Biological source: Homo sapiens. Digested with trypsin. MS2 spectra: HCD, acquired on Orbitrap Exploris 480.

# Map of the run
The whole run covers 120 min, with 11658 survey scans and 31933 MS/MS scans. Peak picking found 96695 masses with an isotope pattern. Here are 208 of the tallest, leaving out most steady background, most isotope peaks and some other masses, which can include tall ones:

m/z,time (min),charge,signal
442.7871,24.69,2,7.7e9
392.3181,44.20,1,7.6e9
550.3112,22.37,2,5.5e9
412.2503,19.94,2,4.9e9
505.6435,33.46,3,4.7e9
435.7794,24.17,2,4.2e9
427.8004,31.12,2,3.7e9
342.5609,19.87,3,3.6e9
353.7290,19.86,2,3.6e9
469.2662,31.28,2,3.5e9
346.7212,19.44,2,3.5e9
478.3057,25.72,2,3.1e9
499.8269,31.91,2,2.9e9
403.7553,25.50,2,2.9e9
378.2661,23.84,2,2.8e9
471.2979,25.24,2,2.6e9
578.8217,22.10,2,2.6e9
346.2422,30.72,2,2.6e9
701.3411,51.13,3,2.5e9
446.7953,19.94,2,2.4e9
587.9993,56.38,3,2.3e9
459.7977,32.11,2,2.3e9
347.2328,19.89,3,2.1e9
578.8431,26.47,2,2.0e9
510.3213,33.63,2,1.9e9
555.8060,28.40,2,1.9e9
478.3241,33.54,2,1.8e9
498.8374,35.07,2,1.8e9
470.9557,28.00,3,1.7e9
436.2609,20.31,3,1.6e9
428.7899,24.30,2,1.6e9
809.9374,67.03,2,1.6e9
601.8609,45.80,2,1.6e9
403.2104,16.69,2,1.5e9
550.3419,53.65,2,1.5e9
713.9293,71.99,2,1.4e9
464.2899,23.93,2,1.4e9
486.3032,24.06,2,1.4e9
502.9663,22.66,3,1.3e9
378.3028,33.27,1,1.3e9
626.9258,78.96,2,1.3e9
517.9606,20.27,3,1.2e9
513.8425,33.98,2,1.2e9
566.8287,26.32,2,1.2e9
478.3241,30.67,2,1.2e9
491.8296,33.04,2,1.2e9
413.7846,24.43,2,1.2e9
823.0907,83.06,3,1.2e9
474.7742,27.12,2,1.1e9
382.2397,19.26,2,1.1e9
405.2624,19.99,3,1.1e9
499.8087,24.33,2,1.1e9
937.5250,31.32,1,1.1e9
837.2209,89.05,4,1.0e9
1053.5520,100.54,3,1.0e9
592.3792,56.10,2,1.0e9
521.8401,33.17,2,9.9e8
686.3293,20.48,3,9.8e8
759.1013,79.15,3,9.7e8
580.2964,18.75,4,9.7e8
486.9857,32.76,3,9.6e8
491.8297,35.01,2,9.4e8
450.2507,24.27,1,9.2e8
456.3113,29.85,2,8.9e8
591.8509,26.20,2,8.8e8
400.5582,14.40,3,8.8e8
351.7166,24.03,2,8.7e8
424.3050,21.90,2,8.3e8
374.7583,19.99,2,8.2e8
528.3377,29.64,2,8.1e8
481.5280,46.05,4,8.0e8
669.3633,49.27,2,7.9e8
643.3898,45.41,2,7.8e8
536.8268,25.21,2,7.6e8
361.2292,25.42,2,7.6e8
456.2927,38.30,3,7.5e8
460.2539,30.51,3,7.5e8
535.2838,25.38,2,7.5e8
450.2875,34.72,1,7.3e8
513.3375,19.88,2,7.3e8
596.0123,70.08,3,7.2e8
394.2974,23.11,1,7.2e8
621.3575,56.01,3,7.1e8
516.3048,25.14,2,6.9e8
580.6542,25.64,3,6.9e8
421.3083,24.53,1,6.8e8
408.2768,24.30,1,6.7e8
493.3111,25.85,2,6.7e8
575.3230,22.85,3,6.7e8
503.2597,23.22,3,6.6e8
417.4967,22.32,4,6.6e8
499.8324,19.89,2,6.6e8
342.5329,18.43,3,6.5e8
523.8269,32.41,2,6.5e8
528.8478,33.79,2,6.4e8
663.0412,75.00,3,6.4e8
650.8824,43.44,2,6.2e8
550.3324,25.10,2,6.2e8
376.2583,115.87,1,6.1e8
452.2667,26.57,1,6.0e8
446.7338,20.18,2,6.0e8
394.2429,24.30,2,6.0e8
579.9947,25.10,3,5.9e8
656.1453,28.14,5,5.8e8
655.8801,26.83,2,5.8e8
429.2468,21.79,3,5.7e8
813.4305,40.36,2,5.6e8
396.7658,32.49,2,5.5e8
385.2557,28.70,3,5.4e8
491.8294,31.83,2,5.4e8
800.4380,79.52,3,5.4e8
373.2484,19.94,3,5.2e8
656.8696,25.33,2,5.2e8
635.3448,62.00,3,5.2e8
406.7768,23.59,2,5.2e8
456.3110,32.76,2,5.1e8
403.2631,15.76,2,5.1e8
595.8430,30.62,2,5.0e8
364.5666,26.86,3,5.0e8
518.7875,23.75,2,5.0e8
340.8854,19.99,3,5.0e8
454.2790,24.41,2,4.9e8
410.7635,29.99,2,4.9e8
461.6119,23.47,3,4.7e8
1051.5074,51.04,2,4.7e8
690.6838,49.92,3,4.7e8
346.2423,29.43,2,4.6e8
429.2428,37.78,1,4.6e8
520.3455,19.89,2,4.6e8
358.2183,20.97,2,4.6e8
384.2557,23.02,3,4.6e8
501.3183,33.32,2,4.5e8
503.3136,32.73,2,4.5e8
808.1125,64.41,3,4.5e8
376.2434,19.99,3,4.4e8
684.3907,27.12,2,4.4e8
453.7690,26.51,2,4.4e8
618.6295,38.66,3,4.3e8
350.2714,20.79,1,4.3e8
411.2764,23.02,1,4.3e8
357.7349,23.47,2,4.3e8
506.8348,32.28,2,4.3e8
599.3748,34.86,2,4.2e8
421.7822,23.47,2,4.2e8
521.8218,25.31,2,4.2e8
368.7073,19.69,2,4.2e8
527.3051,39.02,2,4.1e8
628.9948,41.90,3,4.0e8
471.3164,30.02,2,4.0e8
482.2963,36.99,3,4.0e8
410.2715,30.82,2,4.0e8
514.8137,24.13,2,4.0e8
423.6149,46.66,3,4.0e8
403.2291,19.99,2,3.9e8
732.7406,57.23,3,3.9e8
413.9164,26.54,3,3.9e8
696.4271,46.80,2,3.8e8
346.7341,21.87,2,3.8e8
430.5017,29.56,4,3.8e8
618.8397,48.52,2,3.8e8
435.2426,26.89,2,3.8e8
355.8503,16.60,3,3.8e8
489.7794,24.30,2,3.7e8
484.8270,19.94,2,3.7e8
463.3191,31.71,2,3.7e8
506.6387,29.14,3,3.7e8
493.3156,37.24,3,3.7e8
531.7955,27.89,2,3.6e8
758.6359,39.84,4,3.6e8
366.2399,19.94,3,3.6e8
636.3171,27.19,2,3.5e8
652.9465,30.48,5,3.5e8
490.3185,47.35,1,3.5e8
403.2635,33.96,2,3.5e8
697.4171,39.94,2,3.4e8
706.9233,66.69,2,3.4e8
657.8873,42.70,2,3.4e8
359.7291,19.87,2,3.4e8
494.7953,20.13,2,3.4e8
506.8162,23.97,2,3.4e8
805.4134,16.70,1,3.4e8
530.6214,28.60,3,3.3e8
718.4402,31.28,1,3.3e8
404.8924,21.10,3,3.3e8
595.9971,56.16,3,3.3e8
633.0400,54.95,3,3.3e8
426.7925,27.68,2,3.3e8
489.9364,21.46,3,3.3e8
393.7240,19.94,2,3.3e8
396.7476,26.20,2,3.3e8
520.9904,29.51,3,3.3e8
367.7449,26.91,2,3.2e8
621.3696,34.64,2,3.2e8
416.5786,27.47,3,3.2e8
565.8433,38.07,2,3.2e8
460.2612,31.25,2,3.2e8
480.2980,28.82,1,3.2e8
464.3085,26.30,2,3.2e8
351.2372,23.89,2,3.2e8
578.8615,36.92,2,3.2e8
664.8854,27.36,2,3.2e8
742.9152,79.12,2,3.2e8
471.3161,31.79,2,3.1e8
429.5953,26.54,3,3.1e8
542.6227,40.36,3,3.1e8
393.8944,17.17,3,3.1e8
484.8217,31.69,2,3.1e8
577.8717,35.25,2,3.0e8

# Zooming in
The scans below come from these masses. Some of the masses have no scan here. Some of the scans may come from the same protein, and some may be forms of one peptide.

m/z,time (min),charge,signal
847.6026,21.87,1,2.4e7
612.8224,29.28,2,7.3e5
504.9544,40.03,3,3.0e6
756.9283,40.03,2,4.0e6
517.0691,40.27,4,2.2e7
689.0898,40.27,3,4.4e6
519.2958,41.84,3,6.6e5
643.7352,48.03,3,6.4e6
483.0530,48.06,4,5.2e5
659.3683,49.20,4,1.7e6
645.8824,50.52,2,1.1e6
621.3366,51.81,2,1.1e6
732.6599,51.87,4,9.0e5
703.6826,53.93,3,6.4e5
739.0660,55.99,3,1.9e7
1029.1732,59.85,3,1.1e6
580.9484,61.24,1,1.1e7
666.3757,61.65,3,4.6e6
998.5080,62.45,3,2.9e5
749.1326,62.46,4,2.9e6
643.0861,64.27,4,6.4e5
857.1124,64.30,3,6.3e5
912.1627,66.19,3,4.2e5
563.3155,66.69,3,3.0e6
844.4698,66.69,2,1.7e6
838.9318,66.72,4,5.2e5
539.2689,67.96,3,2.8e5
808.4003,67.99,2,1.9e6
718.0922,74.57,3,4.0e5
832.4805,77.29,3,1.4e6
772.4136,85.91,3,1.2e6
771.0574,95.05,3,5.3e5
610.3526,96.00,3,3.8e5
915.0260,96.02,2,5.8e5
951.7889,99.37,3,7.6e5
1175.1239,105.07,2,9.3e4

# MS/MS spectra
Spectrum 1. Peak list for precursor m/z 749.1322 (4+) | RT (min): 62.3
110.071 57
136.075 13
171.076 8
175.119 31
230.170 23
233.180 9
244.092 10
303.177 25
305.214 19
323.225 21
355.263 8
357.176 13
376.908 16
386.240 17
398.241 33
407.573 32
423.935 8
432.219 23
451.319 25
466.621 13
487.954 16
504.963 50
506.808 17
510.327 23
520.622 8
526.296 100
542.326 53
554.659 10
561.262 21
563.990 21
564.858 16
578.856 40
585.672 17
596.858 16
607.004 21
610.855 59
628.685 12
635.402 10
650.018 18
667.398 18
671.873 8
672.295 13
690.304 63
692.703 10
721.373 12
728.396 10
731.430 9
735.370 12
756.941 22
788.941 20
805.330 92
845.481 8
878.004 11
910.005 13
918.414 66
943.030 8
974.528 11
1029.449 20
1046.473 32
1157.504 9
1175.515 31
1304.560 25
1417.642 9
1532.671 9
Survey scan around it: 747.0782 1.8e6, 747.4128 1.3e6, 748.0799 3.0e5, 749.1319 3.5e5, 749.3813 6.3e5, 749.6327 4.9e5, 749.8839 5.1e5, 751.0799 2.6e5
Labelled peaks: 110.071 = imm. H; 175.119 = y1; 244.092 = internal-QD; 303.177 = y3; 305.214 = intact tag; 357.176 = internal-IQD; 407.573 = b5(3+); 432.219 = y4; 487.954 = b7(3+); 506.808 = b3(2+); 526.296 = b8(3+); 542.326 = b4(2+); 561.262 = y5; 563.990 = b9(3+); 607.004 = b10(3+); 610.855 = b5(2+); 650.018 = b11(3+); 667.398 = b6(2+); 672.295 = y6-18; 690.304 = y6; 692.703 = b12(3+); 731.430 = b7(2+); 788.941 = b8(2+); 805.330 = y7; 845.481 = b9(2+); 910.005 = b10(2+); 918.414 = y8; 974.528 = b11(2+); 1029.449 = y9-17; 1046.473 = y9; 1157.504 = y10-18; 1175.515 = y10; 1304.560 = y11; 1417.642 = y12; 1532.671 = y13
Plausible peptides:
  [+304.2071]-K[+304.2071]M[+15.9949]QAHIQDLEEQLDEEEGAR	99%

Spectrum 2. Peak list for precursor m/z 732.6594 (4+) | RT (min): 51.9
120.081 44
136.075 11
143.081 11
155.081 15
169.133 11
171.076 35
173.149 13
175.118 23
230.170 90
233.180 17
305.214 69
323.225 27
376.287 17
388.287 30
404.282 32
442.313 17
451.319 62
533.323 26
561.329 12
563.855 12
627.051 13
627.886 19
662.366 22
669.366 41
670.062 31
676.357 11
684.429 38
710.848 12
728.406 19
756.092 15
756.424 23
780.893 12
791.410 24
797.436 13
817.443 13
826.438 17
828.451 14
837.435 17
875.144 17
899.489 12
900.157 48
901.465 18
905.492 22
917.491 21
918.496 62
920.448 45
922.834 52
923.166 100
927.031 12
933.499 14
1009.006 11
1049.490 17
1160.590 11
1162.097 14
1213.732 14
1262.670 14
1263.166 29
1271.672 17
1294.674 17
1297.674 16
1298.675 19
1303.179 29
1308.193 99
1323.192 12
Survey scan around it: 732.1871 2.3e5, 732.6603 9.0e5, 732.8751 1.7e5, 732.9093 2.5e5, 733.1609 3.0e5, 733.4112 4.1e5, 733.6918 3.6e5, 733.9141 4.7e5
Labelled peaks: 305.214 = intact tag; 376.287 = a1; 404.282 = b1; 442.313 = y2(2+); 451.319 = y1; 533.323 = b2; 563.855 = y4(2+); 627.051 = y10(3+); 627.886 = y5(2+); 662.366 = b3; 670.062 = y11(3+); 684.429 = y6(2+); 728.406 = prec-17(4+); 756.092 = y13(3+); 756.424 = y13(3+) iso1; 780.893 = b10(2+); 791.410 = b4; 826.438 = b15(3+); 837.435 = b11(2+); 901.465 = b12(2+); 920.448 = b5; 1049.490 = b6; 1262.670 = y15(2+); 1263.166 = y15(2+) iso1
Plausible peptides:
  [+304.2071]-VEEEEERNQILQNEK[+304.2071]K[+304.2071]	99%

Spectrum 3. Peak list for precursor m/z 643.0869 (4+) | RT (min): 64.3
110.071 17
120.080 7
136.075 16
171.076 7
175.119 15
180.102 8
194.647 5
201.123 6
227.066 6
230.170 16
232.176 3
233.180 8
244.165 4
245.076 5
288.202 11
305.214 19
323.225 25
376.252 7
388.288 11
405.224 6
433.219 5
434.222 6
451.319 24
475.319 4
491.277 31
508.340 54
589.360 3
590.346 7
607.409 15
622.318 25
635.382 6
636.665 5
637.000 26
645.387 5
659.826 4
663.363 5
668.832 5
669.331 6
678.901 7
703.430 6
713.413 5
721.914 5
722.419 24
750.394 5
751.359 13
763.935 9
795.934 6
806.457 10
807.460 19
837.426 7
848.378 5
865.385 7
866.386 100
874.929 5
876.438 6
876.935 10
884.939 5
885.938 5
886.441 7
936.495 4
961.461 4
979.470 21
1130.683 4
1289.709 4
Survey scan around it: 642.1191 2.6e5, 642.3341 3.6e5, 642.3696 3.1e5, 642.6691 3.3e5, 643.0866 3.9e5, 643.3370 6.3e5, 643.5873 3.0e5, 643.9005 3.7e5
Labelled peaks: 227.066 = internal-ED-18; 245.076 = internal-ED; 305.214 = intact tag; 376.252 = b1; 451.319 = y1; 491.277 = b2; 508.340 = y2; 607.409 = y3; 622.318 = b3; 635.382 = y6(2+); 663.363 = internal-K[+304.2071]DD; 678.901 = y7(2+); 713.413 = y8-18(2+); 722.419 = y8(2+); 750.394 = internal-SK[+304.2071]DD; 751.359 = b4; 763.935 = y9-64(2+); 795.934 = y9(2+); 848.378 = b5-18; 866.386 = b5; 961.461 = b6-18; 979.470 = b6
Plausible peptides:
  [+304.2071]-ADMEDLM[+15.9949]SSK[+304.2071]DDVGK[+304.2071]	99%

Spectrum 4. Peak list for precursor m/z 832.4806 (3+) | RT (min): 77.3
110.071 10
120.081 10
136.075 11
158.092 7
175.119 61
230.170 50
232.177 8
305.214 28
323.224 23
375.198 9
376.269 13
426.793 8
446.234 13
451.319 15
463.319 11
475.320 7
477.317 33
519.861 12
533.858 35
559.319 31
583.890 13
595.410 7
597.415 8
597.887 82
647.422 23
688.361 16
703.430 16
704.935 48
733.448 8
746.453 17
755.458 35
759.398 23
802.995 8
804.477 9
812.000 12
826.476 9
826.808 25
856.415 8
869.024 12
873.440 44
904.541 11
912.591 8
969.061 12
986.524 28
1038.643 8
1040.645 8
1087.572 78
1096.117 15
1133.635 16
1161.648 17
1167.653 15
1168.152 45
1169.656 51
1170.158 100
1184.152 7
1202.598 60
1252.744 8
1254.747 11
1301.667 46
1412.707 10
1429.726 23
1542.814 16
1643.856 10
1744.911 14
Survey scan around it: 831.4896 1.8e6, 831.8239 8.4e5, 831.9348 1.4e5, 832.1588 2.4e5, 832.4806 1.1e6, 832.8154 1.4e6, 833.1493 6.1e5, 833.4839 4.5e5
Labelled peaks: nothing assigned
Plausible peptides: unassigned

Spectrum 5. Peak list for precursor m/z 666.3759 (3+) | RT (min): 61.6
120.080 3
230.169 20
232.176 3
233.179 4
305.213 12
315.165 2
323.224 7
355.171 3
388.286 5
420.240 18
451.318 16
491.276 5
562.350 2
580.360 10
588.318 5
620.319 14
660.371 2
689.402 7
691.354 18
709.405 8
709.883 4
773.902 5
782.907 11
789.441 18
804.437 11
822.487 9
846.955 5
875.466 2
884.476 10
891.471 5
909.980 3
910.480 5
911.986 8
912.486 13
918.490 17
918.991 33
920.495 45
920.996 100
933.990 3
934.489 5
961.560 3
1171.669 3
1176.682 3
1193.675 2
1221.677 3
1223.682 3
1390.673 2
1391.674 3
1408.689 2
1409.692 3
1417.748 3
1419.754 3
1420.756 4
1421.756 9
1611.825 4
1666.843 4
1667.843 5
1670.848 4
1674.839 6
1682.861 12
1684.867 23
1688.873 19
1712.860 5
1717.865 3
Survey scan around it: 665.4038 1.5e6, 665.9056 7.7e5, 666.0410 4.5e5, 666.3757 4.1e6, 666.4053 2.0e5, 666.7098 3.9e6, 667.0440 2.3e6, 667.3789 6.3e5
Labelled peaks: 305.213 = intact tag; 420.240 = b1; 451.318 = y1; 491.276 = b2; 562.350 = y2-18; 580.360 = y2; 588.318 = b8(2+); 620.319 = b3; 660.371 = prec-18(3+); 689.402 = y9(2+); 691.354 = b4; 709.405 = y3; 773.902 = b11(2+); 789.441 = y11(2+); 804.437 = b5; 822.487 = y4; 891.471 = b6; 961.560 = y5-17; 1193.675 = y7; 1417.748 = b10
Plausible peptides:
  [+304.2071]-DAEALSQRLEEK[+304.2071]	99%

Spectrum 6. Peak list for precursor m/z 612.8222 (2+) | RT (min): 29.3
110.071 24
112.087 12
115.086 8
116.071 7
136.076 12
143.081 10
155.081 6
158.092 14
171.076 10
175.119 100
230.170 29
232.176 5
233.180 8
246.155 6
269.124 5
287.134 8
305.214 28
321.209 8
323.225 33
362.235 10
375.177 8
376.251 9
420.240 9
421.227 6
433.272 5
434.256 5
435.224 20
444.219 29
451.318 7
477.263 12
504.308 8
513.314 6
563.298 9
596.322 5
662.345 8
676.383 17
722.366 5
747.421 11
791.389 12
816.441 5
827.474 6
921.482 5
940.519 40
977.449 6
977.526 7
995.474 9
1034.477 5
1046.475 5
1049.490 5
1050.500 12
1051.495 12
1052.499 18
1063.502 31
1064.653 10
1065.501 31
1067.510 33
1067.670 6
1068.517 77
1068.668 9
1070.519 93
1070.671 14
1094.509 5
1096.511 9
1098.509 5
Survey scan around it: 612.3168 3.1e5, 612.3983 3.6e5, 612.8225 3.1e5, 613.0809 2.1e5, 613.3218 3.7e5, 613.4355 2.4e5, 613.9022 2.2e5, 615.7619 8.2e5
Labelled peaks: 112.087 = imm. R-17; 158.092 = y1-17; 175.119 = y1; 287.134 = y2-17; 305.214 = intact tag; 434.256 = b1; 563.298 = b2; 662.345 = y6; 676.383 = b3; 747.421 = b4; 791.389 = y7; 816.441 = b5-18; 921.482 = b6
Plausible peptides:
  [+304.2071]-EELASSER	99%

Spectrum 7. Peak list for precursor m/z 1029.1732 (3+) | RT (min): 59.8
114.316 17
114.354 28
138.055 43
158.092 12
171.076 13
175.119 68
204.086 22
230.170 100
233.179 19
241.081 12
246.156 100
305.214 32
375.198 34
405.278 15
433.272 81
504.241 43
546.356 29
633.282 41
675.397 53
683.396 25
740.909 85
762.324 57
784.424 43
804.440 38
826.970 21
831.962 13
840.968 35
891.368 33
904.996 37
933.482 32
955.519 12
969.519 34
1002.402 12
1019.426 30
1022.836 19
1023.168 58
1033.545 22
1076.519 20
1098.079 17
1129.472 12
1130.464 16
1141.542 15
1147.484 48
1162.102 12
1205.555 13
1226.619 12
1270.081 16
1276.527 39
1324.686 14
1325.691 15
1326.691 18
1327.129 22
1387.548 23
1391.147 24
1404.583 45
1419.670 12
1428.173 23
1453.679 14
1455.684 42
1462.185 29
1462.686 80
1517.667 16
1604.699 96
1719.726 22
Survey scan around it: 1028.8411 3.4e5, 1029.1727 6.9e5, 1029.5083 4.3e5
Labelled peaks: 158.092 = y1-17; 175.119 = y1; 246.156 = y2; 305.214 = intact tag; 375.198 = y3; 405.278 = a1; 433.272 = b1; 504.241 = y4; 546.356 = b2; 633.282 = y5; 675.397 = b3; 683.396 = b6(2+); 740.909 = b7(2+); 762.324 = y6; 784.424 = b8(2+); 804.440 = b4; 831.962 = b9-18(2+); 840.968 = b9(2+); 891.368 = y7; 904.996 = b10(2+); 933.482 = b5; 969.519 = b11(2+); 1002.402 = y8-17; 1019.426 = y8; 1022.836 = prec-18(3+); 1023.168 = prec-17(3+); 1033.545 = b12(2+); 1076.519 = y15(2+); 1129.472 = y9-18; 1130.464 = y9-17; 1147.484 = y9; 1162.102 = b14(2+); 1205.555 = y17(2+); 1226.619 = b15(2+); 1270.081 = y18(2+); 1276.527 = y10; 1387.548 = y11-17; 1404.583 = y11; 1517.667 = y12; 1604.699 = y13; 1719.726 = y14
Plausible peptides:
  [+304.2071]-QLEEEK[+304.2071]N[+0.9840]SLQEQQEEEEEAR isolated at M+1	90%

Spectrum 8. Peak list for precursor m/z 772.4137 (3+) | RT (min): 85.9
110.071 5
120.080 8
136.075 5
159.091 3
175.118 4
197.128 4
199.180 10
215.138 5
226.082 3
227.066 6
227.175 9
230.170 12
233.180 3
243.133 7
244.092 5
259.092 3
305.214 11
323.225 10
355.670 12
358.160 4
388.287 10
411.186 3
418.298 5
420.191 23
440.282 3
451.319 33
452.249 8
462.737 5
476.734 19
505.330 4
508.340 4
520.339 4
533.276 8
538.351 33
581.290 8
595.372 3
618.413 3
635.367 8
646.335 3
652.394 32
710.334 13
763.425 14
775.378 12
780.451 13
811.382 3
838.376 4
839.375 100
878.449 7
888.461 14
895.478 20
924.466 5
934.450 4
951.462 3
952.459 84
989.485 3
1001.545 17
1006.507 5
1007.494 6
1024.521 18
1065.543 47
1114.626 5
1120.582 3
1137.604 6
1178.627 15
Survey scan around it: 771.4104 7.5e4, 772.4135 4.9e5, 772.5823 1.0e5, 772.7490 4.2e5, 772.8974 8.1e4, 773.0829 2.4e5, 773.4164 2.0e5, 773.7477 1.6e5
Labelled peaks: 199.180 = internal-IL-28; 215.138 = internal-EI-28; 227.175 = internal-IL; 243.133 = internal-EI; 244.092 = internal-DQ; 259.092 = internal-EE; 305.214 = intact tag; 358.160 = internal-LED; 451.319 = y1; 452.249 = b1; 520.339 = y2-18; 538.351 = y2; 581.290 = b2; 635.367 = y3-17; 646.335 = b3-64; 652.394 = y3; 710.334 = b3; 763.425 = y4-17; 775.378 = b4-64; 780.451 = y4; 811.382 = a4; 839.375 = b4; 878.449 = y5-17; 888.461 = b5-64; 895.478 = y5; 924.466 = a5; 934.450 = b5-18; 952.459 = b5; 1001.545 = b6-64; 1006.507 = y6-18; 1007.494 = y6-17; 1024.521 = y6; 1065.543 = b6; 1114.626 = b7-64; 1120.582 = y7-17; 1137.604 = y7; 1178.627 = b7
Plausible peptides:
  [+304.2071]-M[+15.9949]EEEILLLEDQNSK[+304.2071]	99%

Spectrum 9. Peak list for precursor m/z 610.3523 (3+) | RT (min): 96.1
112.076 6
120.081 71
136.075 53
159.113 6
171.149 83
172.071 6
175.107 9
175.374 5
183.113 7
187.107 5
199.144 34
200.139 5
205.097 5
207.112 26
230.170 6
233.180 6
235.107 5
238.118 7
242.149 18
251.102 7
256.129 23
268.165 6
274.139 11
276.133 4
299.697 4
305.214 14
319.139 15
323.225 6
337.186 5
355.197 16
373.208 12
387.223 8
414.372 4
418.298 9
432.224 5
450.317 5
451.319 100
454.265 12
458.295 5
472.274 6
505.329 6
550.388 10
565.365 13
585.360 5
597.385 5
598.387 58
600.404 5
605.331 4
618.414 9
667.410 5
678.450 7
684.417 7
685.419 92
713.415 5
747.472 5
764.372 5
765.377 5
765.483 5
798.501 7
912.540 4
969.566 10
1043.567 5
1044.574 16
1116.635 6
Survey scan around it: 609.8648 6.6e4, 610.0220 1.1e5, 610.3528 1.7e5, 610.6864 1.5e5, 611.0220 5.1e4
Labelled peaks: 120.081 = imm. F; 159.113 = internal-VS-28; 171.149 = a2; 172.071 = internal-GN; 187.107 = internal-VS; 199.144 = b2; 205.097 = internal-FG; 207.112 = internal-SF-28; 235.107 = internal-SF; 242.149 = internal-LQ; 256.129 = internal-VSS-18; 268.165 = b3-18; 274.139 = internal-VSS; 276.133 = internal-QF; 299.697 = y2(2+); 305.214 = intact tag; 319.139 = internal-FGN; 355.197 = b4-18; 373.208 = b4; 387.223 = internal-SSVL; 432.224 = internal-FGNI; 451.319 = y1; 454.265 = b5-18; 472.274 = b5; 585.360 = b6; 598.387 = y2; 667.410 = y3-18; 685.419 = y3; 713.415 = b7; 798.501 = y4; 912.540 = y5; 969.566 = y6; 1116.635 = y7
Plausible peptides:
  VVSSVLQFGNISFK[+304.2071]	99%

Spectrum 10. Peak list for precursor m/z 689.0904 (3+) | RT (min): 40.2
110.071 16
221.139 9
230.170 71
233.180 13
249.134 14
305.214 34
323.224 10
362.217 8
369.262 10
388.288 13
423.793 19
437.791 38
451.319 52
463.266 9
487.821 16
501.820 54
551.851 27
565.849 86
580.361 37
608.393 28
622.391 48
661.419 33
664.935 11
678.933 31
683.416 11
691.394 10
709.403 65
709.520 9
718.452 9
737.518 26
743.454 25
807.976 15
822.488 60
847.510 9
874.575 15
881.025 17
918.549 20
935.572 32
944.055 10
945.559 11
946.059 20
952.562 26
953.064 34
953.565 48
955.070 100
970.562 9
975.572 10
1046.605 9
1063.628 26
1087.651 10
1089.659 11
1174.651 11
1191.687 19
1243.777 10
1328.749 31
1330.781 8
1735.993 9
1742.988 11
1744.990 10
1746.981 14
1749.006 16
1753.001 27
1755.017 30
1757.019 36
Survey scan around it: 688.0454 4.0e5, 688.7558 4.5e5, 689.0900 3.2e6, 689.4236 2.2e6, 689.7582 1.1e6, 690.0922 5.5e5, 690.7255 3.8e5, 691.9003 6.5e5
Labelled peaks: 110.071 = imm. H; 305.214 = intact tag; 369.262 = b1(2+); 437.791 = b2(2+); 451.319 = y1; 501.820 = b3(2+); 565.849 = b4(2+); 580.361 = y2; 622.391 = b5(2+); 678.933 = b6(2+); 683.416 = prec-17(3+); 691.394 = y3-18; 709.403 = y3; 709.520 = a1; 737.518 = b1; 743.454 = b7(2+); 807.976 = b8(2+); 822.488 = y4; 874.575 = b2; 918.549 = y5-17; 935.572 = y5; 1046.605 = y6-17; 1063.628 = y6; 1174.651 = y7-17; 1191.687 = y7; 1243.777 = b5; 1328.749 = y8
Plausible peptides:
  [+304.2071]-K[+304.2071]HQQLLEEK[+304.2071]	99%

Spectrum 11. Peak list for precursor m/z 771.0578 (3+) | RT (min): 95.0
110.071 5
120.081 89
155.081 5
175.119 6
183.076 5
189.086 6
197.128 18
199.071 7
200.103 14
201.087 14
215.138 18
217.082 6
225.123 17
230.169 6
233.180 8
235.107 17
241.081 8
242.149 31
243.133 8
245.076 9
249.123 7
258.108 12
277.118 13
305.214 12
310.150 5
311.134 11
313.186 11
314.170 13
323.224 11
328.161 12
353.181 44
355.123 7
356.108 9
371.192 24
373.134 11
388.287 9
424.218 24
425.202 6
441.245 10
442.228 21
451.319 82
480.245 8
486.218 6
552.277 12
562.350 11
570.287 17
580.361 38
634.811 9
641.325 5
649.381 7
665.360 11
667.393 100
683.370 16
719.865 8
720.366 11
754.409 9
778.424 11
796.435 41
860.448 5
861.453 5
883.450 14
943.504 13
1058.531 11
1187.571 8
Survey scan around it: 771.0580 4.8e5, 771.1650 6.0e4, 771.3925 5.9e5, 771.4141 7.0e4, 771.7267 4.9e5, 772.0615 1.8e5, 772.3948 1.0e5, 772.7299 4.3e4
Labelled peaks: 120.081 = imm. F; 183.076 = internal-AE-18; 189.086 = internal-ES-28; 199.071 = internal-ES-18; 200.103 = internal-QA; 201.087 = internal-AE; 215.138 = a2; 217.082 = internal-ES; 225.123 = b2-18; 242.149 = internal-LQ; 243.133 = b2; 245.076 = internal-ED; 249.123 = internal-FE-28; 258.108 = internal-QE; 277.118 = internal-FE; 305.214 = intact tag; 313.186 = internal-LQA; 314.170 = internal-IAE; 328.161 = internal-QAQ; 353.181 = b3-18; 355.123 = internal-QED-18; 371.192 = b3; 373.134 = internal-QED; 424.218 = b4-18; 425.202 = b4-17; 441.245 = internal-LQAQ; 442.228 = b4; 451.319 = y1; 486.218 = internal-LQED; 552.277 = b5-18; 562.350 = y2-18; 570.287 = b5; 580.361 = y2; 649.381 = y3-18; 665.360 = b6-18; 667.393 = y3; 683.370 = b6; 754.409 = b7; 778.424 = y4-18; 796.435 = y4; 883.450 = b8; 943.504 = y5; 1058.531 = y6; 1187.571 = y7
Plausible peptides:
  ELQAQIAELQEDFESEK[+304.2071]	99%

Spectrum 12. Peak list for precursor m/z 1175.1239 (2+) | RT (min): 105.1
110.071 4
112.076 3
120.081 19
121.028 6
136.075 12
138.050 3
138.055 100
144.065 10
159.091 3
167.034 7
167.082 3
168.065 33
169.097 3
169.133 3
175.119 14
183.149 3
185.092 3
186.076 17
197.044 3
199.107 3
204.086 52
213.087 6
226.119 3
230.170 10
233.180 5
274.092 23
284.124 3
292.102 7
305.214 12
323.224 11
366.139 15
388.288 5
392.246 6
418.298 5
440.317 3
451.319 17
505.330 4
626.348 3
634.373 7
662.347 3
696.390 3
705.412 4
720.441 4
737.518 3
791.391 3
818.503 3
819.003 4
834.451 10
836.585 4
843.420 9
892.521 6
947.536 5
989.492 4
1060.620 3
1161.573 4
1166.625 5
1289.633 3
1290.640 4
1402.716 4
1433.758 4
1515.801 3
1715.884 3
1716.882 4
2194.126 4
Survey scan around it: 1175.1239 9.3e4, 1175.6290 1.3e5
Against scan 6, the neutral mass is about 1124.60 Da heavier. Shared peaks include that scan's y1, y6 and y7.
Labelled peaks: 175.119 = y1; 305.214 = intact tag; 392.246 = b1; 505.330 = b2; 634.373 = b3; 662.347 = y6; 705.412 = b4; 791.391 = y7; 834.451 = b5; 947.536 = b6; 1060.620 = b7; 1161.573 = y10; 1289.633 = y11; 1290.640 = y11 iso1; 1402.716 = y12; 1515.801 = y13; 1715.884 = y15; 1716.882 = y15 iso1
Plausible peptides:
  [+304.2071]-SLEAEILQLQEELASSER	90%

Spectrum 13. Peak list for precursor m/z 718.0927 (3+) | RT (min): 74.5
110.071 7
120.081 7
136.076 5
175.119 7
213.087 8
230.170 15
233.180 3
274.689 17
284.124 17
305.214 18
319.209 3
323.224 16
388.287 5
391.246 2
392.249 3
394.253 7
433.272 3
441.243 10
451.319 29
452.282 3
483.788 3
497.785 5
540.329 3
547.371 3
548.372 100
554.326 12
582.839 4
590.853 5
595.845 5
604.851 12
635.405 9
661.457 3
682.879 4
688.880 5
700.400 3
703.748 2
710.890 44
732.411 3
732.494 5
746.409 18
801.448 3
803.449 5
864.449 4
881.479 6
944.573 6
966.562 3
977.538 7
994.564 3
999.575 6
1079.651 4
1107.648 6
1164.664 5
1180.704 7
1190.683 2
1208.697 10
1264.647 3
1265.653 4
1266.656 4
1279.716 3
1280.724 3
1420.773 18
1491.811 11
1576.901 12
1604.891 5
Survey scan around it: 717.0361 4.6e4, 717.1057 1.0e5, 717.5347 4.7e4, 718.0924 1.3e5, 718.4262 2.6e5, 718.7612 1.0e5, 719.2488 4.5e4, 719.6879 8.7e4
Labelled peaks: 136.076 = imm. Y; 213.087 = internal-PN[+0.9840]; 274.689 = y2(2+); 284.124 = internal-PN[+0.9840]A; 305.214 = intact tag; 433.272 = b1; 441.243 = b4(2+); 451.319 = y1; 497.785 = b5(2+); 548.372 = y2; 554.326 = b6(2+); 595.845 = b7-18(2+); 604.851 = b7(2+); 661.457 = y3; 710.890 = b9(2+); 732.494 = y4; 746.409 = b10(2+); 864.449 = b4-17; 881.479 = b4; 944.573 = y6; 966.562 = a5; 977.538 = b5-17; 994.564 = b5; 1079.651 = a6; 1107.648 = b6; 1180.704 = a7; 1190.683 = b7-18; 1208.697 = b7; 1420.773 = b9; 1491.811 = b10; 1576.901 = a11; 1604.891 = b11
Plausible peptides:
  [+304.2071]-QRYEILTPN[+0.9840]AIPK[+304.2071]	99%

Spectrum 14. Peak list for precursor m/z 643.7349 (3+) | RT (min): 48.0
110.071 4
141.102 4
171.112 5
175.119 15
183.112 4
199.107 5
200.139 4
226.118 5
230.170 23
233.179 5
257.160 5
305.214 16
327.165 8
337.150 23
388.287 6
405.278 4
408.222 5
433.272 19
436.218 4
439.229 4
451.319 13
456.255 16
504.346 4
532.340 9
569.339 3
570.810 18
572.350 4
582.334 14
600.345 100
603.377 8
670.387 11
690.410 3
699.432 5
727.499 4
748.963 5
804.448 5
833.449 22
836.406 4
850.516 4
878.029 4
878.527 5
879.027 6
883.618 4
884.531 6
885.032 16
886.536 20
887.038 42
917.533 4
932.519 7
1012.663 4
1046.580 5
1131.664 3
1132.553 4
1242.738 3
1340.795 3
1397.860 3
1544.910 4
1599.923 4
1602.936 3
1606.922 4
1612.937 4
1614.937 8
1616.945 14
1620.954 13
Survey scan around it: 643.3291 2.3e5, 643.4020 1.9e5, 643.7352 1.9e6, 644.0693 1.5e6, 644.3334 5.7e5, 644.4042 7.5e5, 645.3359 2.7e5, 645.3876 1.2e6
Labelled peaks: 305.214 = intact tag; 405.278 = a1; 433.272 = b1; 451.319 = y1; 504.346 = a2; 532.340 = b2; 603.377 = b3; 690.410 = b4; 699.432 = y7(2+); 748.963 = y8(2+); 804.448 = b5; 883.618 = y2; 917.533 = b6; 1012.663 = y3; 1046.580 = b7; 1397.860 = y7
Plausible peptides:
  [+304.2071]-QVASNLEK[+304.2071]K[+304.2071]	99%

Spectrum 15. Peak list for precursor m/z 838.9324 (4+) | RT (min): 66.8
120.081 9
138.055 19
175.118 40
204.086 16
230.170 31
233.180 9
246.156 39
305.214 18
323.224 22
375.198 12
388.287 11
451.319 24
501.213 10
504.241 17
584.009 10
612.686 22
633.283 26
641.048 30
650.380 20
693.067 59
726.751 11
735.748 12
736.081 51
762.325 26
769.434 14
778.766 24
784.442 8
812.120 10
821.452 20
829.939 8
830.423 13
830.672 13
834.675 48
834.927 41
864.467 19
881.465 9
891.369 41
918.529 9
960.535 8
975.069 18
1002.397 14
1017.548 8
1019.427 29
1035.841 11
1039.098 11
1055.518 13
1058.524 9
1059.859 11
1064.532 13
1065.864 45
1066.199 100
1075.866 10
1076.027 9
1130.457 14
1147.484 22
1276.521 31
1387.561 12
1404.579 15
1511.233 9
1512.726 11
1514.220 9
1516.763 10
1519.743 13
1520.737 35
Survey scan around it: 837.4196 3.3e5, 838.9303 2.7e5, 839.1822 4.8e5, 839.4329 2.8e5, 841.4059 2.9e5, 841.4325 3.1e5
Labelled peaks: 175.118 = y1; 246.156 = y2; 305.214 = intact tag; 375.198 = y3; 501.213 = y8-18(2+); 504.241 = y4; 612.686 = b10(3+); 633.283 = y5; 650.380 = b11(3+); 693.067 = b12(3+); 736.081 = b13(3+); 762.325 = y6; 778.766 = b14(3+); 821.452 = b15(3+); 834.675 = prec-17(4+); 834.927 = prec-17(4+) iso1; 864.467 = b16(3+); 891.369 = y7; 918.529 = b10(2+); 975.069 = b11(2+); 1002.397 = y8-17; 1019.427 = y8; 1039.098 = b12(2+); 1076.027 = y15(2+); 1130.457 = y9-17; 1147.484 = y9; 1276.521 = y10; 1387.561 = y11-17; 1404.579 = y11
Plausible peptides:
  [+304.2071]-IRQLEEEK[+304.2071]NSLQEQQEEEEEAR	99%

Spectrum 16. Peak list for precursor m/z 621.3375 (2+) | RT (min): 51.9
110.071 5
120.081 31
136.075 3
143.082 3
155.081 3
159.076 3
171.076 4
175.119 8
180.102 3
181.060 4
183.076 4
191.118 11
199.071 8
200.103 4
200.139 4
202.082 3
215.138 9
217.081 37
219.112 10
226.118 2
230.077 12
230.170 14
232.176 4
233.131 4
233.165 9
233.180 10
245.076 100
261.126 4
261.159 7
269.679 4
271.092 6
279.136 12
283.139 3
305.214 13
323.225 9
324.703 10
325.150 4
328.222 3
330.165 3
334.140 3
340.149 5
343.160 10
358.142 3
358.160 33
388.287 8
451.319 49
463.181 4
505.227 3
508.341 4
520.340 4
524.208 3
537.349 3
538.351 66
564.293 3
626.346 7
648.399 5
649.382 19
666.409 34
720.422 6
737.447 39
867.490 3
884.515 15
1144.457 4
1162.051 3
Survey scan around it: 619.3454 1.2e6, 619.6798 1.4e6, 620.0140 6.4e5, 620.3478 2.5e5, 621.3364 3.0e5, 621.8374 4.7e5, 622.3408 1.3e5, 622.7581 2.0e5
Labelled peaks: 120.081 = imm. F; 191.118 = internal-FA-28; 200.103 = internal-AQ; 217.081 = a2; 219.112 = internal-FA; 233.165 = internal-IF-28; 245.076 = b2; 261.159 = internal-IF; 305.214 = intact tag; 330.165 = a3; 340.149 = b3-18; 358.160 = b3; 451.319 = y1; 505.227 = b4; 520.340 = y2-18; 538.351 = y2; 648.399 = y3-18; 649.382 = y3-17; 666.409 = y3; 720.422 = y4-17; 737.447 = y4; 867.490 = y5-17; 884.515 = y5
Plausible peptides:
  DEIFAQSK[+304.2071]	99%

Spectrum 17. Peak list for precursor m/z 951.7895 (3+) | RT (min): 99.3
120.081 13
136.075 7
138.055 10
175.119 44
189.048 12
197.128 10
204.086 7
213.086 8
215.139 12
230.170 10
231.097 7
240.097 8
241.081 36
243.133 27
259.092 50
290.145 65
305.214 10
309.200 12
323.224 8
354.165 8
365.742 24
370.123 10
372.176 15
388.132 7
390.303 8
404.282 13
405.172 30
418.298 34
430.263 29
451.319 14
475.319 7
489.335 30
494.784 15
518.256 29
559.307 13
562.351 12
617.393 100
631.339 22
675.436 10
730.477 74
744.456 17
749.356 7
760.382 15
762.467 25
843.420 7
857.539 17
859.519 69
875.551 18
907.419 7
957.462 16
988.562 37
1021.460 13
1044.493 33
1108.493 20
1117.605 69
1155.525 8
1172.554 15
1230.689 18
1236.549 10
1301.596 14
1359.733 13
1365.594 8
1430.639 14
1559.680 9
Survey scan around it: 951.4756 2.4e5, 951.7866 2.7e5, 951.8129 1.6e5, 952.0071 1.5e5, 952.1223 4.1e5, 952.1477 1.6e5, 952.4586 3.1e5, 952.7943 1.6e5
Labelled peaks: 175.119 = y1; 215.139 = internal-LE-28; 231.097 = internal-EE-28; 241.081 = internal-EE-18; 243.133 = internal-LE; 259.092 = internal-EE; 290.145 = y2; 305.214 = intact tag; 354.165 = internal-LEE-18; 370.123 = internal-EEE-18; 372.176 = internal-LEE; 388.132 = internal-EEE; 390.303 = a1; 405.172 = y3; 418.298 = b1; 489.335 = b2; 518.256 = y4; 617.393 = b3; 631.339 = y5; 730.477 = b4; 760.382 = y6; 843.420 = y7-64; 859.519 = b5; 907.419 = y7; 957.462 = y8-64; 988.562 = b6; 1021.460 = y8; 1044.493 = y9-64; 1108.493 = y9; 1117.605 = b7; 1172.554 = y10-64; 1230.689 = b8; 1236.549 = y10; 1301.596 = y11-64; 1359.733 = b9; 1365.594 = y11; 1430.639 = y12-64; 1559.680 = y13-64
Plausible peptides:
  [+304.2071]-IAQLEEELEEEQSNM[+15.9949]ELLN[+0.9840]DR	99%

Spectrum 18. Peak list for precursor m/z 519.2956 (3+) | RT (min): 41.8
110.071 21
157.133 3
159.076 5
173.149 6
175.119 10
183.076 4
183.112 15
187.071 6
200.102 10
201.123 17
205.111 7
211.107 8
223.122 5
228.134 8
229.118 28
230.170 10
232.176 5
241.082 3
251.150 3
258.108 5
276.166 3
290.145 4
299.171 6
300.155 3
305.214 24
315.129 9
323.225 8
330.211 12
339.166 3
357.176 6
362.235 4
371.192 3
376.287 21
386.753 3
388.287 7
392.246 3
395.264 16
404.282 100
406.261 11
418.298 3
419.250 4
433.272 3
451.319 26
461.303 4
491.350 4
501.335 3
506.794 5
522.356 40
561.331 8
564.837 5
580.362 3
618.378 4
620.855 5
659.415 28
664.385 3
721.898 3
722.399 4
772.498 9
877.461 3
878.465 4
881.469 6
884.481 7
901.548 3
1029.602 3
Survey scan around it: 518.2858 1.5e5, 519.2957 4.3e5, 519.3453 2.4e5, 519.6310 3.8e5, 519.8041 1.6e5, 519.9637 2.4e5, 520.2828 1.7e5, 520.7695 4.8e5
Labelled peaks: 110.071 = imm. H; 201.123 = a2; 211.107 = b2-18; 229.118 = b2; 299.171 = internal-AQV; 300.155 = b3; 305.214 = intact tag; 315.129 = internal-DAQ; 330.211 = y3(2+); 339.166 = internal-VQE-18; 357.176 = internal-VQE; 371.192 = internal-QEL; 386.753 = y4(2+); 451.319 = y1; 506.794 = y6-17(2+); 522.356 = y2; 564.837 = y7(2+); 659.415 = y3; 664.385 = y9(2+); 721.898 = y10(2+); 722.399 = y10(2+) iso1; 772.498 = y4; 901.548 = y5; 1029.602 = y6
Plausible peptides:
  LDAQVQELHAK[+304.2071]	99%

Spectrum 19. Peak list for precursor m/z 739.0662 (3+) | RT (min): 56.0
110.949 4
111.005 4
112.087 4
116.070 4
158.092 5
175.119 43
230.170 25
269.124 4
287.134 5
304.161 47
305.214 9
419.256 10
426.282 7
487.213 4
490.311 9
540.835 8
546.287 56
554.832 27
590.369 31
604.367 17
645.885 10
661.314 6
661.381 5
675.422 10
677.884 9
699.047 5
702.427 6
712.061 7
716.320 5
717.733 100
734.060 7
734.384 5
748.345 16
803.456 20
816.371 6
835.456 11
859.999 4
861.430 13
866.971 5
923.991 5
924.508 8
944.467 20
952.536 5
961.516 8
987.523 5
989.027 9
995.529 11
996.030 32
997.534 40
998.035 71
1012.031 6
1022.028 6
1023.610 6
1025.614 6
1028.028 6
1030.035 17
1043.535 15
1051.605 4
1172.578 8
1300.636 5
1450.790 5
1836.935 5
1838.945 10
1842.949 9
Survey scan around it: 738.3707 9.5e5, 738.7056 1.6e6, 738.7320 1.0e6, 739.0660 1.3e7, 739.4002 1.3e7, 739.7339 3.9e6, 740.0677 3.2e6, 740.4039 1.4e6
Labelled peaks: 112.087 = imm. R-17; 158.092 = y1-17; 175.119 = y1; 287.134 = y2-17; 304.161 = y2; 305.214 = intact tag; 419.256 = b1; 426.282 = b2(2+); 490.311 = b3(2+); 546.287 = y4; 554.832 = b4(2+); 604.367 = b5(2+); 661.314 = y5; 677.884 = b6(2+); 717.733 = prec-64(3+); 748.345 = y6; 835.456 = b9(2+); 861.430 = y7; 944.467 = y8-64; 1012.031 = b12-18(2+); 1043.535 = y9-64; 1172.578 = y10-64; 1300.636 = y11-64
Plausible peptides:
  [+304.2071]-NK[+304.2071]QEVM[+15.9949]ISDLEER	99%

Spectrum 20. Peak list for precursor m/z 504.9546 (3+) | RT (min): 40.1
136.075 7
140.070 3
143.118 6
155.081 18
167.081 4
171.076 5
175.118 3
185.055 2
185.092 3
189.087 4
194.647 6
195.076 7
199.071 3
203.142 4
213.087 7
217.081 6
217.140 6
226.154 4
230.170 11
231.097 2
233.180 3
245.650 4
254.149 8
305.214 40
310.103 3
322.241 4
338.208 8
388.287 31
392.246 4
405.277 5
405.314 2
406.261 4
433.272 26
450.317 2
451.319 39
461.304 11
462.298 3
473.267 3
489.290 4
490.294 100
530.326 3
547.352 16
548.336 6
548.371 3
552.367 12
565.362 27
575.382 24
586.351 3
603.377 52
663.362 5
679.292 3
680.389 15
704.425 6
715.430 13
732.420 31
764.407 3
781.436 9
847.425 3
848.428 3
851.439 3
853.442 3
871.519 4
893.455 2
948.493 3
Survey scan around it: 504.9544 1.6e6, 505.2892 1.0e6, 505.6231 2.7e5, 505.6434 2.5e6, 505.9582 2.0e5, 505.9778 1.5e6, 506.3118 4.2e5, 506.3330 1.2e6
Labelled peaks: 189.087 = internal-TD-28; 199.071 = internal-TD-18; 213.087 = internal-ET-18; 217.081 = internal-TD; 231.097 = internal-ET; 305.214 = intact tag; 405.277 = a1; 433.272 = b1; 451.319 = y1; 462.298 = a2; 473.267 = b2-17; 490.294 = b2; 547.352 = y2-18; 548.336 = y2-17; 565.362 = y2; 575.382 = a3; 586.351 = b3-17; 603.377 = b3; 663.362 = y3-17; 680.389 = y3; 704.425 = a4; 732.420 = b4; 764.407 = y4-17; 781.436 = y4; 893.455 = y5-17; 948.493 = b6
Plausible peptides:
  [+304.2071]-QGLETDNK[+304.2071]	99%

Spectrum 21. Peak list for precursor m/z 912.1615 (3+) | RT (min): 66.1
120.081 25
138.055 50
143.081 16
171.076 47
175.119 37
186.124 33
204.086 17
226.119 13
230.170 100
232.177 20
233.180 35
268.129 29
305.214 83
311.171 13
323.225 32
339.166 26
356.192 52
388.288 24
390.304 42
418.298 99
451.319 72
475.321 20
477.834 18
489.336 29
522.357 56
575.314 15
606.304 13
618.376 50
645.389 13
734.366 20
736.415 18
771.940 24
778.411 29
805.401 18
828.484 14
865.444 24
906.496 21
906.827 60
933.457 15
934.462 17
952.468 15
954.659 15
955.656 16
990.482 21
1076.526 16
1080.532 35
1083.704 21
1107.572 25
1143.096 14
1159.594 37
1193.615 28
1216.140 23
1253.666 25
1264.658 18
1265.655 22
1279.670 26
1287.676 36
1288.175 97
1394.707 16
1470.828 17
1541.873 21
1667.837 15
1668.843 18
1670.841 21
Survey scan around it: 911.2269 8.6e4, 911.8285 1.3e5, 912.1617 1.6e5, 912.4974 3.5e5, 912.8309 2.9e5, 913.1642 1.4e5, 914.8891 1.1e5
Labelled peaks: 305.214 = intact tag; 390.304 = a1; 418.298 = b1; 451.319 = y1; 477.834 = y3(2+); 489.336 = b2; 522.357 = y2; 618.376 = b3; 778.411 = b4; 865.444 = b5; 906.496 = prec-17(3+); 906.827 = prec-17(3+) iso1; 934.462 = b6-18; 952.468 = b6; 954.659 = y3; 955.656 = y3 iso1; 1080.532 = b7; 1083.704 = y4; 1193.615 = b8; 1264.658 = b9; 1265.655 = b9 iso1; 1470.828 = y7; 1541.873 = y8
Plausible peptides:
  [+304.2071]-IAEC[+57.0215]SSQLAEEEEK[+304.2071]AK[+304.2071]	99%

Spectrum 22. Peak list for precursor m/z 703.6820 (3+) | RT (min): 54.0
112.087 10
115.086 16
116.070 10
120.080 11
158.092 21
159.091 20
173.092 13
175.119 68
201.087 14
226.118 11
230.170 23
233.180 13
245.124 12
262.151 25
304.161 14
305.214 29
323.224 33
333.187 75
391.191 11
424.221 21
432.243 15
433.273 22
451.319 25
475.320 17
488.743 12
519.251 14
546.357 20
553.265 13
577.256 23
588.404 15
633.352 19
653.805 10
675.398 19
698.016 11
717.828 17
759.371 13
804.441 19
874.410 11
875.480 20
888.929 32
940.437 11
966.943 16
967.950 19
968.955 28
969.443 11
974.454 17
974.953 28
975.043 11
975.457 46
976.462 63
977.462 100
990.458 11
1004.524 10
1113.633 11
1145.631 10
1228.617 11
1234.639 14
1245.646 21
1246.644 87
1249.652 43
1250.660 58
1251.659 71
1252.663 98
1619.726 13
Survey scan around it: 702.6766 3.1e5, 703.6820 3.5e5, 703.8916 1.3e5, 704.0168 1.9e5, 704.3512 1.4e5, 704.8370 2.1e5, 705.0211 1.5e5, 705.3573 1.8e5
Labelled peaks: 112.087 = imm. R-17; 158.092 = y1-17; 175.119 = y1; 245.124 = y2-17; 262.151 = y2; 305.214 = intact tag; 333.187 = y3; 424.221 = y8(2+); 433.273 = b1; 488.743 = y9(2+); 519.251 = y5; 546.357 = b2; 553.265 = y10(2+); 675.398 = b3; 717.828 = y13(2+); 759.371 = y7-17; 804.441 = b4; 875.480 = b5; 888.929 = b13(2+); 1004.524 = b6
Plausible peptides:
  [+304.2071]-QLEEAEEEATRAN[+0.9840]ASR	99%

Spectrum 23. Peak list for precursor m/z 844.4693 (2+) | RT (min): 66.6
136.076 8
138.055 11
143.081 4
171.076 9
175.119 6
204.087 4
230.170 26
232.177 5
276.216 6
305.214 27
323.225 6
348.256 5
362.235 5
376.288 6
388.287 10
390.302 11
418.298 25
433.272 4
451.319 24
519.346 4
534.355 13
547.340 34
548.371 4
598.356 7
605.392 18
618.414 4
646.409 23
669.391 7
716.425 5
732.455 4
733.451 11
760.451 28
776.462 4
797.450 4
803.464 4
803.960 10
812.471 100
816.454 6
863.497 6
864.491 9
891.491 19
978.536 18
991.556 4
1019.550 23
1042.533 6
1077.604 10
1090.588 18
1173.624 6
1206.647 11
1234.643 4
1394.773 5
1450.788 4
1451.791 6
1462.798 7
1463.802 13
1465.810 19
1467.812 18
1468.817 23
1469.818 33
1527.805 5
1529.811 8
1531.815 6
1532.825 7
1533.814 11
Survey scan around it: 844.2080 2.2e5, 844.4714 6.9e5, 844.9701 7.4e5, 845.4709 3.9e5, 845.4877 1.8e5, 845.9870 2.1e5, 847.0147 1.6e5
Labelled peaks: 305.214 = intact tag; 390.302 = a1; 418.298 = b1; 451.319 = y1; 519.346 = a2; 534.355 = y2-64; 547.340 = b2; 598.356 = y2; 605.392 = y3-64; 618.414 = a3; 646.409 = b3; 669.391 = y3; 732.455 = a4; 733.451 = y4-64; 760.451 = b4; 797.450 = y4; 812.471 = prec-64(2+); 863.497 = a5; 864.491 = y5-64; 891.491 = b5; 978.536 = y6-64; 991.556 = a6; 1019.550 = b6; 1042.533 = y6; 1077.604 = y7-64; 1090.588 = b7; 1173.624 = b8-64; 1206.647 = y8-64
Plausible peptides:
  [+304.2071]-LEVNMQAM[+15.9949]K[+304.2071]	99%

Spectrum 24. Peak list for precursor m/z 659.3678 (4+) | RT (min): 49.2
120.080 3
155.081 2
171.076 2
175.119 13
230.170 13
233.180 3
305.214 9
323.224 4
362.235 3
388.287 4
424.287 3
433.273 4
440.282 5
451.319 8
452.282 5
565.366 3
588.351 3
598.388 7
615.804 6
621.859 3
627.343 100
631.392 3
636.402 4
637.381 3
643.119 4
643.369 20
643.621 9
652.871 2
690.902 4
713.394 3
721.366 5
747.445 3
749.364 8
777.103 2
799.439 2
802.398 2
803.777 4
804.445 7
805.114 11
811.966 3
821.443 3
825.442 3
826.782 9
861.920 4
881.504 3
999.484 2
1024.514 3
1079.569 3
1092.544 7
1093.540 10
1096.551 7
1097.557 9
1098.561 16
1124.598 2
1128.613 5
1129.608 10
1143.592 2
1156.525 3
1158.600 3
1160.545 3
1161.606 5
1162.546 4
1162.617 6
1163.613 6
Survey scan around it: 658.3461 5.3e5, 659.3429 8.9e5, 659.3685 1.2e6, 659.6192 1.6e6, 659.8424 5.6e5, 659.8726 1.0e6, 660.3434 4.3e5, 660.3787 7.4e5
Labelled peaks: 305.214 = intact tag; 433.273 = b1; 451.319 = y1; 643.369 = prec-64(4+); 643.621 = prec-64(4+) iso1; 690.902 = b7(2+); 747.445 = b8(2+); 811.966 = b9(2+)
Plausible peptides:
  [+304.2071]-QTK[+304.2071]VEGELEEM[+15.9949]ERK[+304.2071]	90%

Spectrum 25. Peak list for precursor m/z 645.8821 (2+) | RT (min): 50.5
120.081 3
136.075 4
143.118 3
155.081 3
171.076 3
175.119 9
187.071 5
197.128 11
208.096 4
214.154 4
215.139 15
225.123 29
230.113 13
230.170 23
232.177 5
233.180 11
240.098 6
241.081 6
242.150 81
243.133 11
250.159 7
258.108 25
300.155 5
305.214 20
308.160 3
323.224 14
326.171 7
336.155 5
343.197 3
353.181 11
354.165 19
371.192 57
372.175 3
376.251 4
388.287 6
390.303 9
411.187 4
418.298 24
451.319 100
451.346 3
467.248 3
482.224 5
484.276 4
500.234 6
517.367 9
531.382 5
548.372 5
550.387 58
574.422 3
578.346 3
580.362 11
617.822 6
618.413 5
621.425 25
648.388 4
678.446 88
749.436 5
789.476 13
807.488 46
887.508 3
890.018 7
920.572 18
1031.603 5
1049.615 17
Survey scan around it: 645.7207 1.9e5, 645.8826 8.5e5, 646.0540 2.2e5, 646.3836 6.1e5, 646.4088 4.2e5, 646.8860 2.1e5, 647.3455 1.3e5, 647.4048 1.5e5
Labelled peaks: 187.071 = internal-EG; 214.154 = a2; 215.139 = internal-EL-28; 225.123 = b2-17; 230.113 = internal-QE-28; 240.098 = internal-QE-18; 242.150 = b2; 243.133 = internal-EL; 258.108 = internal-QE; 300.155 = internal-LEG; 305.214 = intact tag; 343.197 = a3; 353.181 = b3-18; 354.165 = b3-17; 371.192 = b3; 372.175 = internal-ELE; 451.319 = y1; 467.248 = b4-17; 484.276 = b4; 500.234 = internal-QELE; 550.387 = y2; 621.425 = y3; 678.446 = y4; 789.476 = y5-18; 807.488 = y5; 920.572 = y6; 1031.603 = y7-18; 1049.615 = y7
Plausible peptides:
  LQELEGAVK[+304.2071]	99%

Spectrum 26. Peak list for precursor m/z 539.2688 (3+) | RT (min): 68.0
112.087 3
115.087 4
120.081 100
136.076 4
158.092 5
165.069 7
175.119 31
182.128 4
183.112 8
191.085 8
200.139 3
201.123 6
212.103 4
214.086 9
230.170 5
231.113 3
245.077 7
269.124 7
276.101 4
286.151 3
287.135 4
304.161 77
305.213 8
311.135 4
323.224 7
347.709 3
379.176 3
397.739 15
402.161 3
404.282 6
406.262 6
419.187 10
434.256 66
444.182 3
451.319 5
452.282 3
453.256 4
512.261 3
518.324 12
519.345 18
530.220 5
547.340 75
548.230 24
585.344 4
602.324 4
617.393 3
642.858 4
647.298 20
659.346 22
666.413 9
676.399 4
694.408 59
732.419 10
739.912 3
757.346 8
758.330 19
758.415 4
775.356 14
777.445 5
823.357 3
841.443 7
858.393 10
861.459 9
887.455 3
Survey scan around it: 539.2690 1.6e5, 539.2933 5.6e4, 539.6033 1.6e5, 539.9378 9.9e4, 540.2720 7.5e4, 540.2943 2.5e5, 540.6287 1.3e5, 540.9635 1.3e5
Labelled peaks: 112.087 = imm. R-17; 120.081 = imm. F; 158.092 = y1-17; 175.119 = y1; 245.077 = internal-ED; 276.101 = internal-M[+15.9949]Q; 286.151 = y2-18; 287.135 = y2-17; 304.161 = y2; 305.213 = intact tag; 379.176 = y6-18(2+); 402.161 = y3-17; 406.262 = a1; 419.187 = y3; 434.256 = b1; 519.345 = a2; 530.220 = y4-18; 547.340 = b2; 548.230 = y4; 647.298 = y5; 666.413 = a3; 676.399 = b3-18; 694.408 = b3; 757.346 = y6-18; 758.330 = y6-17; 775.356 = y6; 777.445 = b4-64; 841.443 = b4; 858.393 = y7-64
Plausible peptides:
  [+304.2071]-EIFM[+15.9949]QVEDER	99%

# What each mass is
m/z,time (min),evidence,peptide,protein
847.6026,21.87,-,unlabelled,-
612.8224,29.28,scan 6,[+304.2071]-EELASSER,MYH10
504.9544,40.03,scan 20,[+304.2071]-QGLETDNK[+304.2071],MYH10
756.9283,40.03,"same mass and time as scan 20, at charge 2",[+304.2071]-QGLETDNK[+304.2071],MYH10
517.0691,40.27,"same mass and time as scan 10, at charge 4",[+304.2071]-K[+304.2071]HQQLLEEK[+304.2071],MYH10
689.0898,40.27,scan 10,[+304.2071]-K[+304.2071]HQQLLEEK[+304.2071],MYH10
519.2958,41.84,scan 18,LDAQVQELHAK[+304.2071],MYH10
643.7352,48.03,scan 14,[+304.2071]-QVASNLEK[+304.2071]K[+304.2071],MYH10
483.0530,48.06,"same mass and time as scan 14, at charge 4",[+304.2071]-QVASNLEK[+304.2071]K[+304.2071],MYH10
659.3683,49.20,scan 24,[+304.2071]-QTK[+304.2071]VEGELEEM[+15.9949]ERK[+304.2071],MYH10
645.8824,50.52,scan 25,LQELEGAVK[+304.2071],MYH10
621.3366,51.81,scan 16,DEIFAQSK[+304.2071],MYH10
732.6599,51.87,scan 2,[+304.2071]-VEEEEERNQILQNEK[+304.2071]K[+304.2071],MYH10
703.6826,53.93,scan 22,[+304.2071]-QLEEAEEEATRAN[+0.9840]ASR,MYH10
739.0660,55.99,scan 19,[+304.2071]-NK[+304.2071]QEVM[+15.9949]ISDLEER,MYH10
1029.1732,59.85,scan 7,[+304.2071]-QLEEEK[+304.2071]N[+0.9840]SLQEQQEEEEEAR isolated at M+1,MYH10
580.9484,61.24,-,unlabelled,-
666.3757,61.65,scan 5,[+304.2071]-DAEALSQRLEEK[+304.2071],MYH10
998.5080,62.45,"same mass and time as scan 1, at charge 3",[+304.2071]-K[+304.2071]M[+15.9949]QAHIQDLEEQLDEEEGAR,MYH10
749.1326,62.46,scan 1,[+304.2071]-K[+304.2071]M[+15.9949]QAHIQDLEEQLDEEEGAR,MYH10
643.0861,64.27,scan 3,[+304.2071]-ADMEDLM[+15.9949]SSK[+304.2071]DDVGK[+304.2071],MYH10
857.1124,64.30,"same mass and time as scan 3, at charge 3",[+304.2071]-ADMEDLM[+15.9949]SSK[+304.2071]DDVGK[+304.2071],MYH10
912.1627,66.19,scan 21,[+304.2071]-IAEC[+57.0215]SSQLAEEEEK[+304.2071]AK[+304.2071],MYH10
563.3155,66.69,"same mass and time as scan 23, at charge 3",[+304.2071]-LEVNMQAM[+15.9949]K[+304.2071],MYH10
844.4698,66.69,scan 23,[+304.2071]-LEVNMQAM[+15.9949]K[+304.2071],MYH10
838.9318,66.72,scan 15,[+304.2071]-IRQLEEEK[+304.2071]NSLQEQQEEEEEAR,MYH10
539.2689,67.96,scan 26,[+304.2071]-EIFM[+15.9949]QVEDER,MYH10
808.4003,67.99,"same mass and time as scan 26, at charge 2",[+304.2071]-EIFM[+15.9949]QVEDER,MYH10
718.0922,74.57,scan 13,[+304.2071]-QRYEILTPN[+0.9840]AIPK[+304.2071],MYH10 (or a close relative)
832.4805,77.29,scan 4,unlabelled,-
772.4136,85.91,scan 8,[+304.2071]-M[+15.9949]EEEILLLEDQNSK[+304.2071],MYH10
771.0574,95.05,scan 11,ELQAQIAELQEDFESEK[+304.2071],MYH10
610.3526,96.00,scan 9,VVSSVLQFGNISFK[+304.2071],MYH10
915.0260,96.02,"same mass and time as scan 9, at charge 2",VVSSVLQFGNISFK[+304.2071],MYH10
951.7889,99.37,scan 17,[+304.2071]-IAQLEEELEEEQSNM[+15.9949]ELLN[+0.9840]DR,MYH10
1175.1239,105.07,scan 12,[+304.2071]-SLEAEILQLQEELASSER,MYH10

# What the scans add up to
- Scans 1, 2, 3, 5, 6, 7, 8, 9, 10, 11, 12, 13, 14, 15, 16, 17, 18, 19, 20, 21, 22, 23, 24, 25 and 26: 25 peptides of Myosin-10 (MYH10, P35580). These scans cover residues 349-362, 726-738, 868-889, 931-966, 983-996, 1008-1023, 1030-1042, 1115-1131, 1227-1234, 1257-1267, 1338-1359, 1400-1411, 1441-1449, 1511-1525, 1565-1573, 1669-1676, 1684-1701, 1738-1758, 1801-1809, 1853-1862 and 1885-1900 of its 1976 residues. 1 of the peptides could also come from a close relative.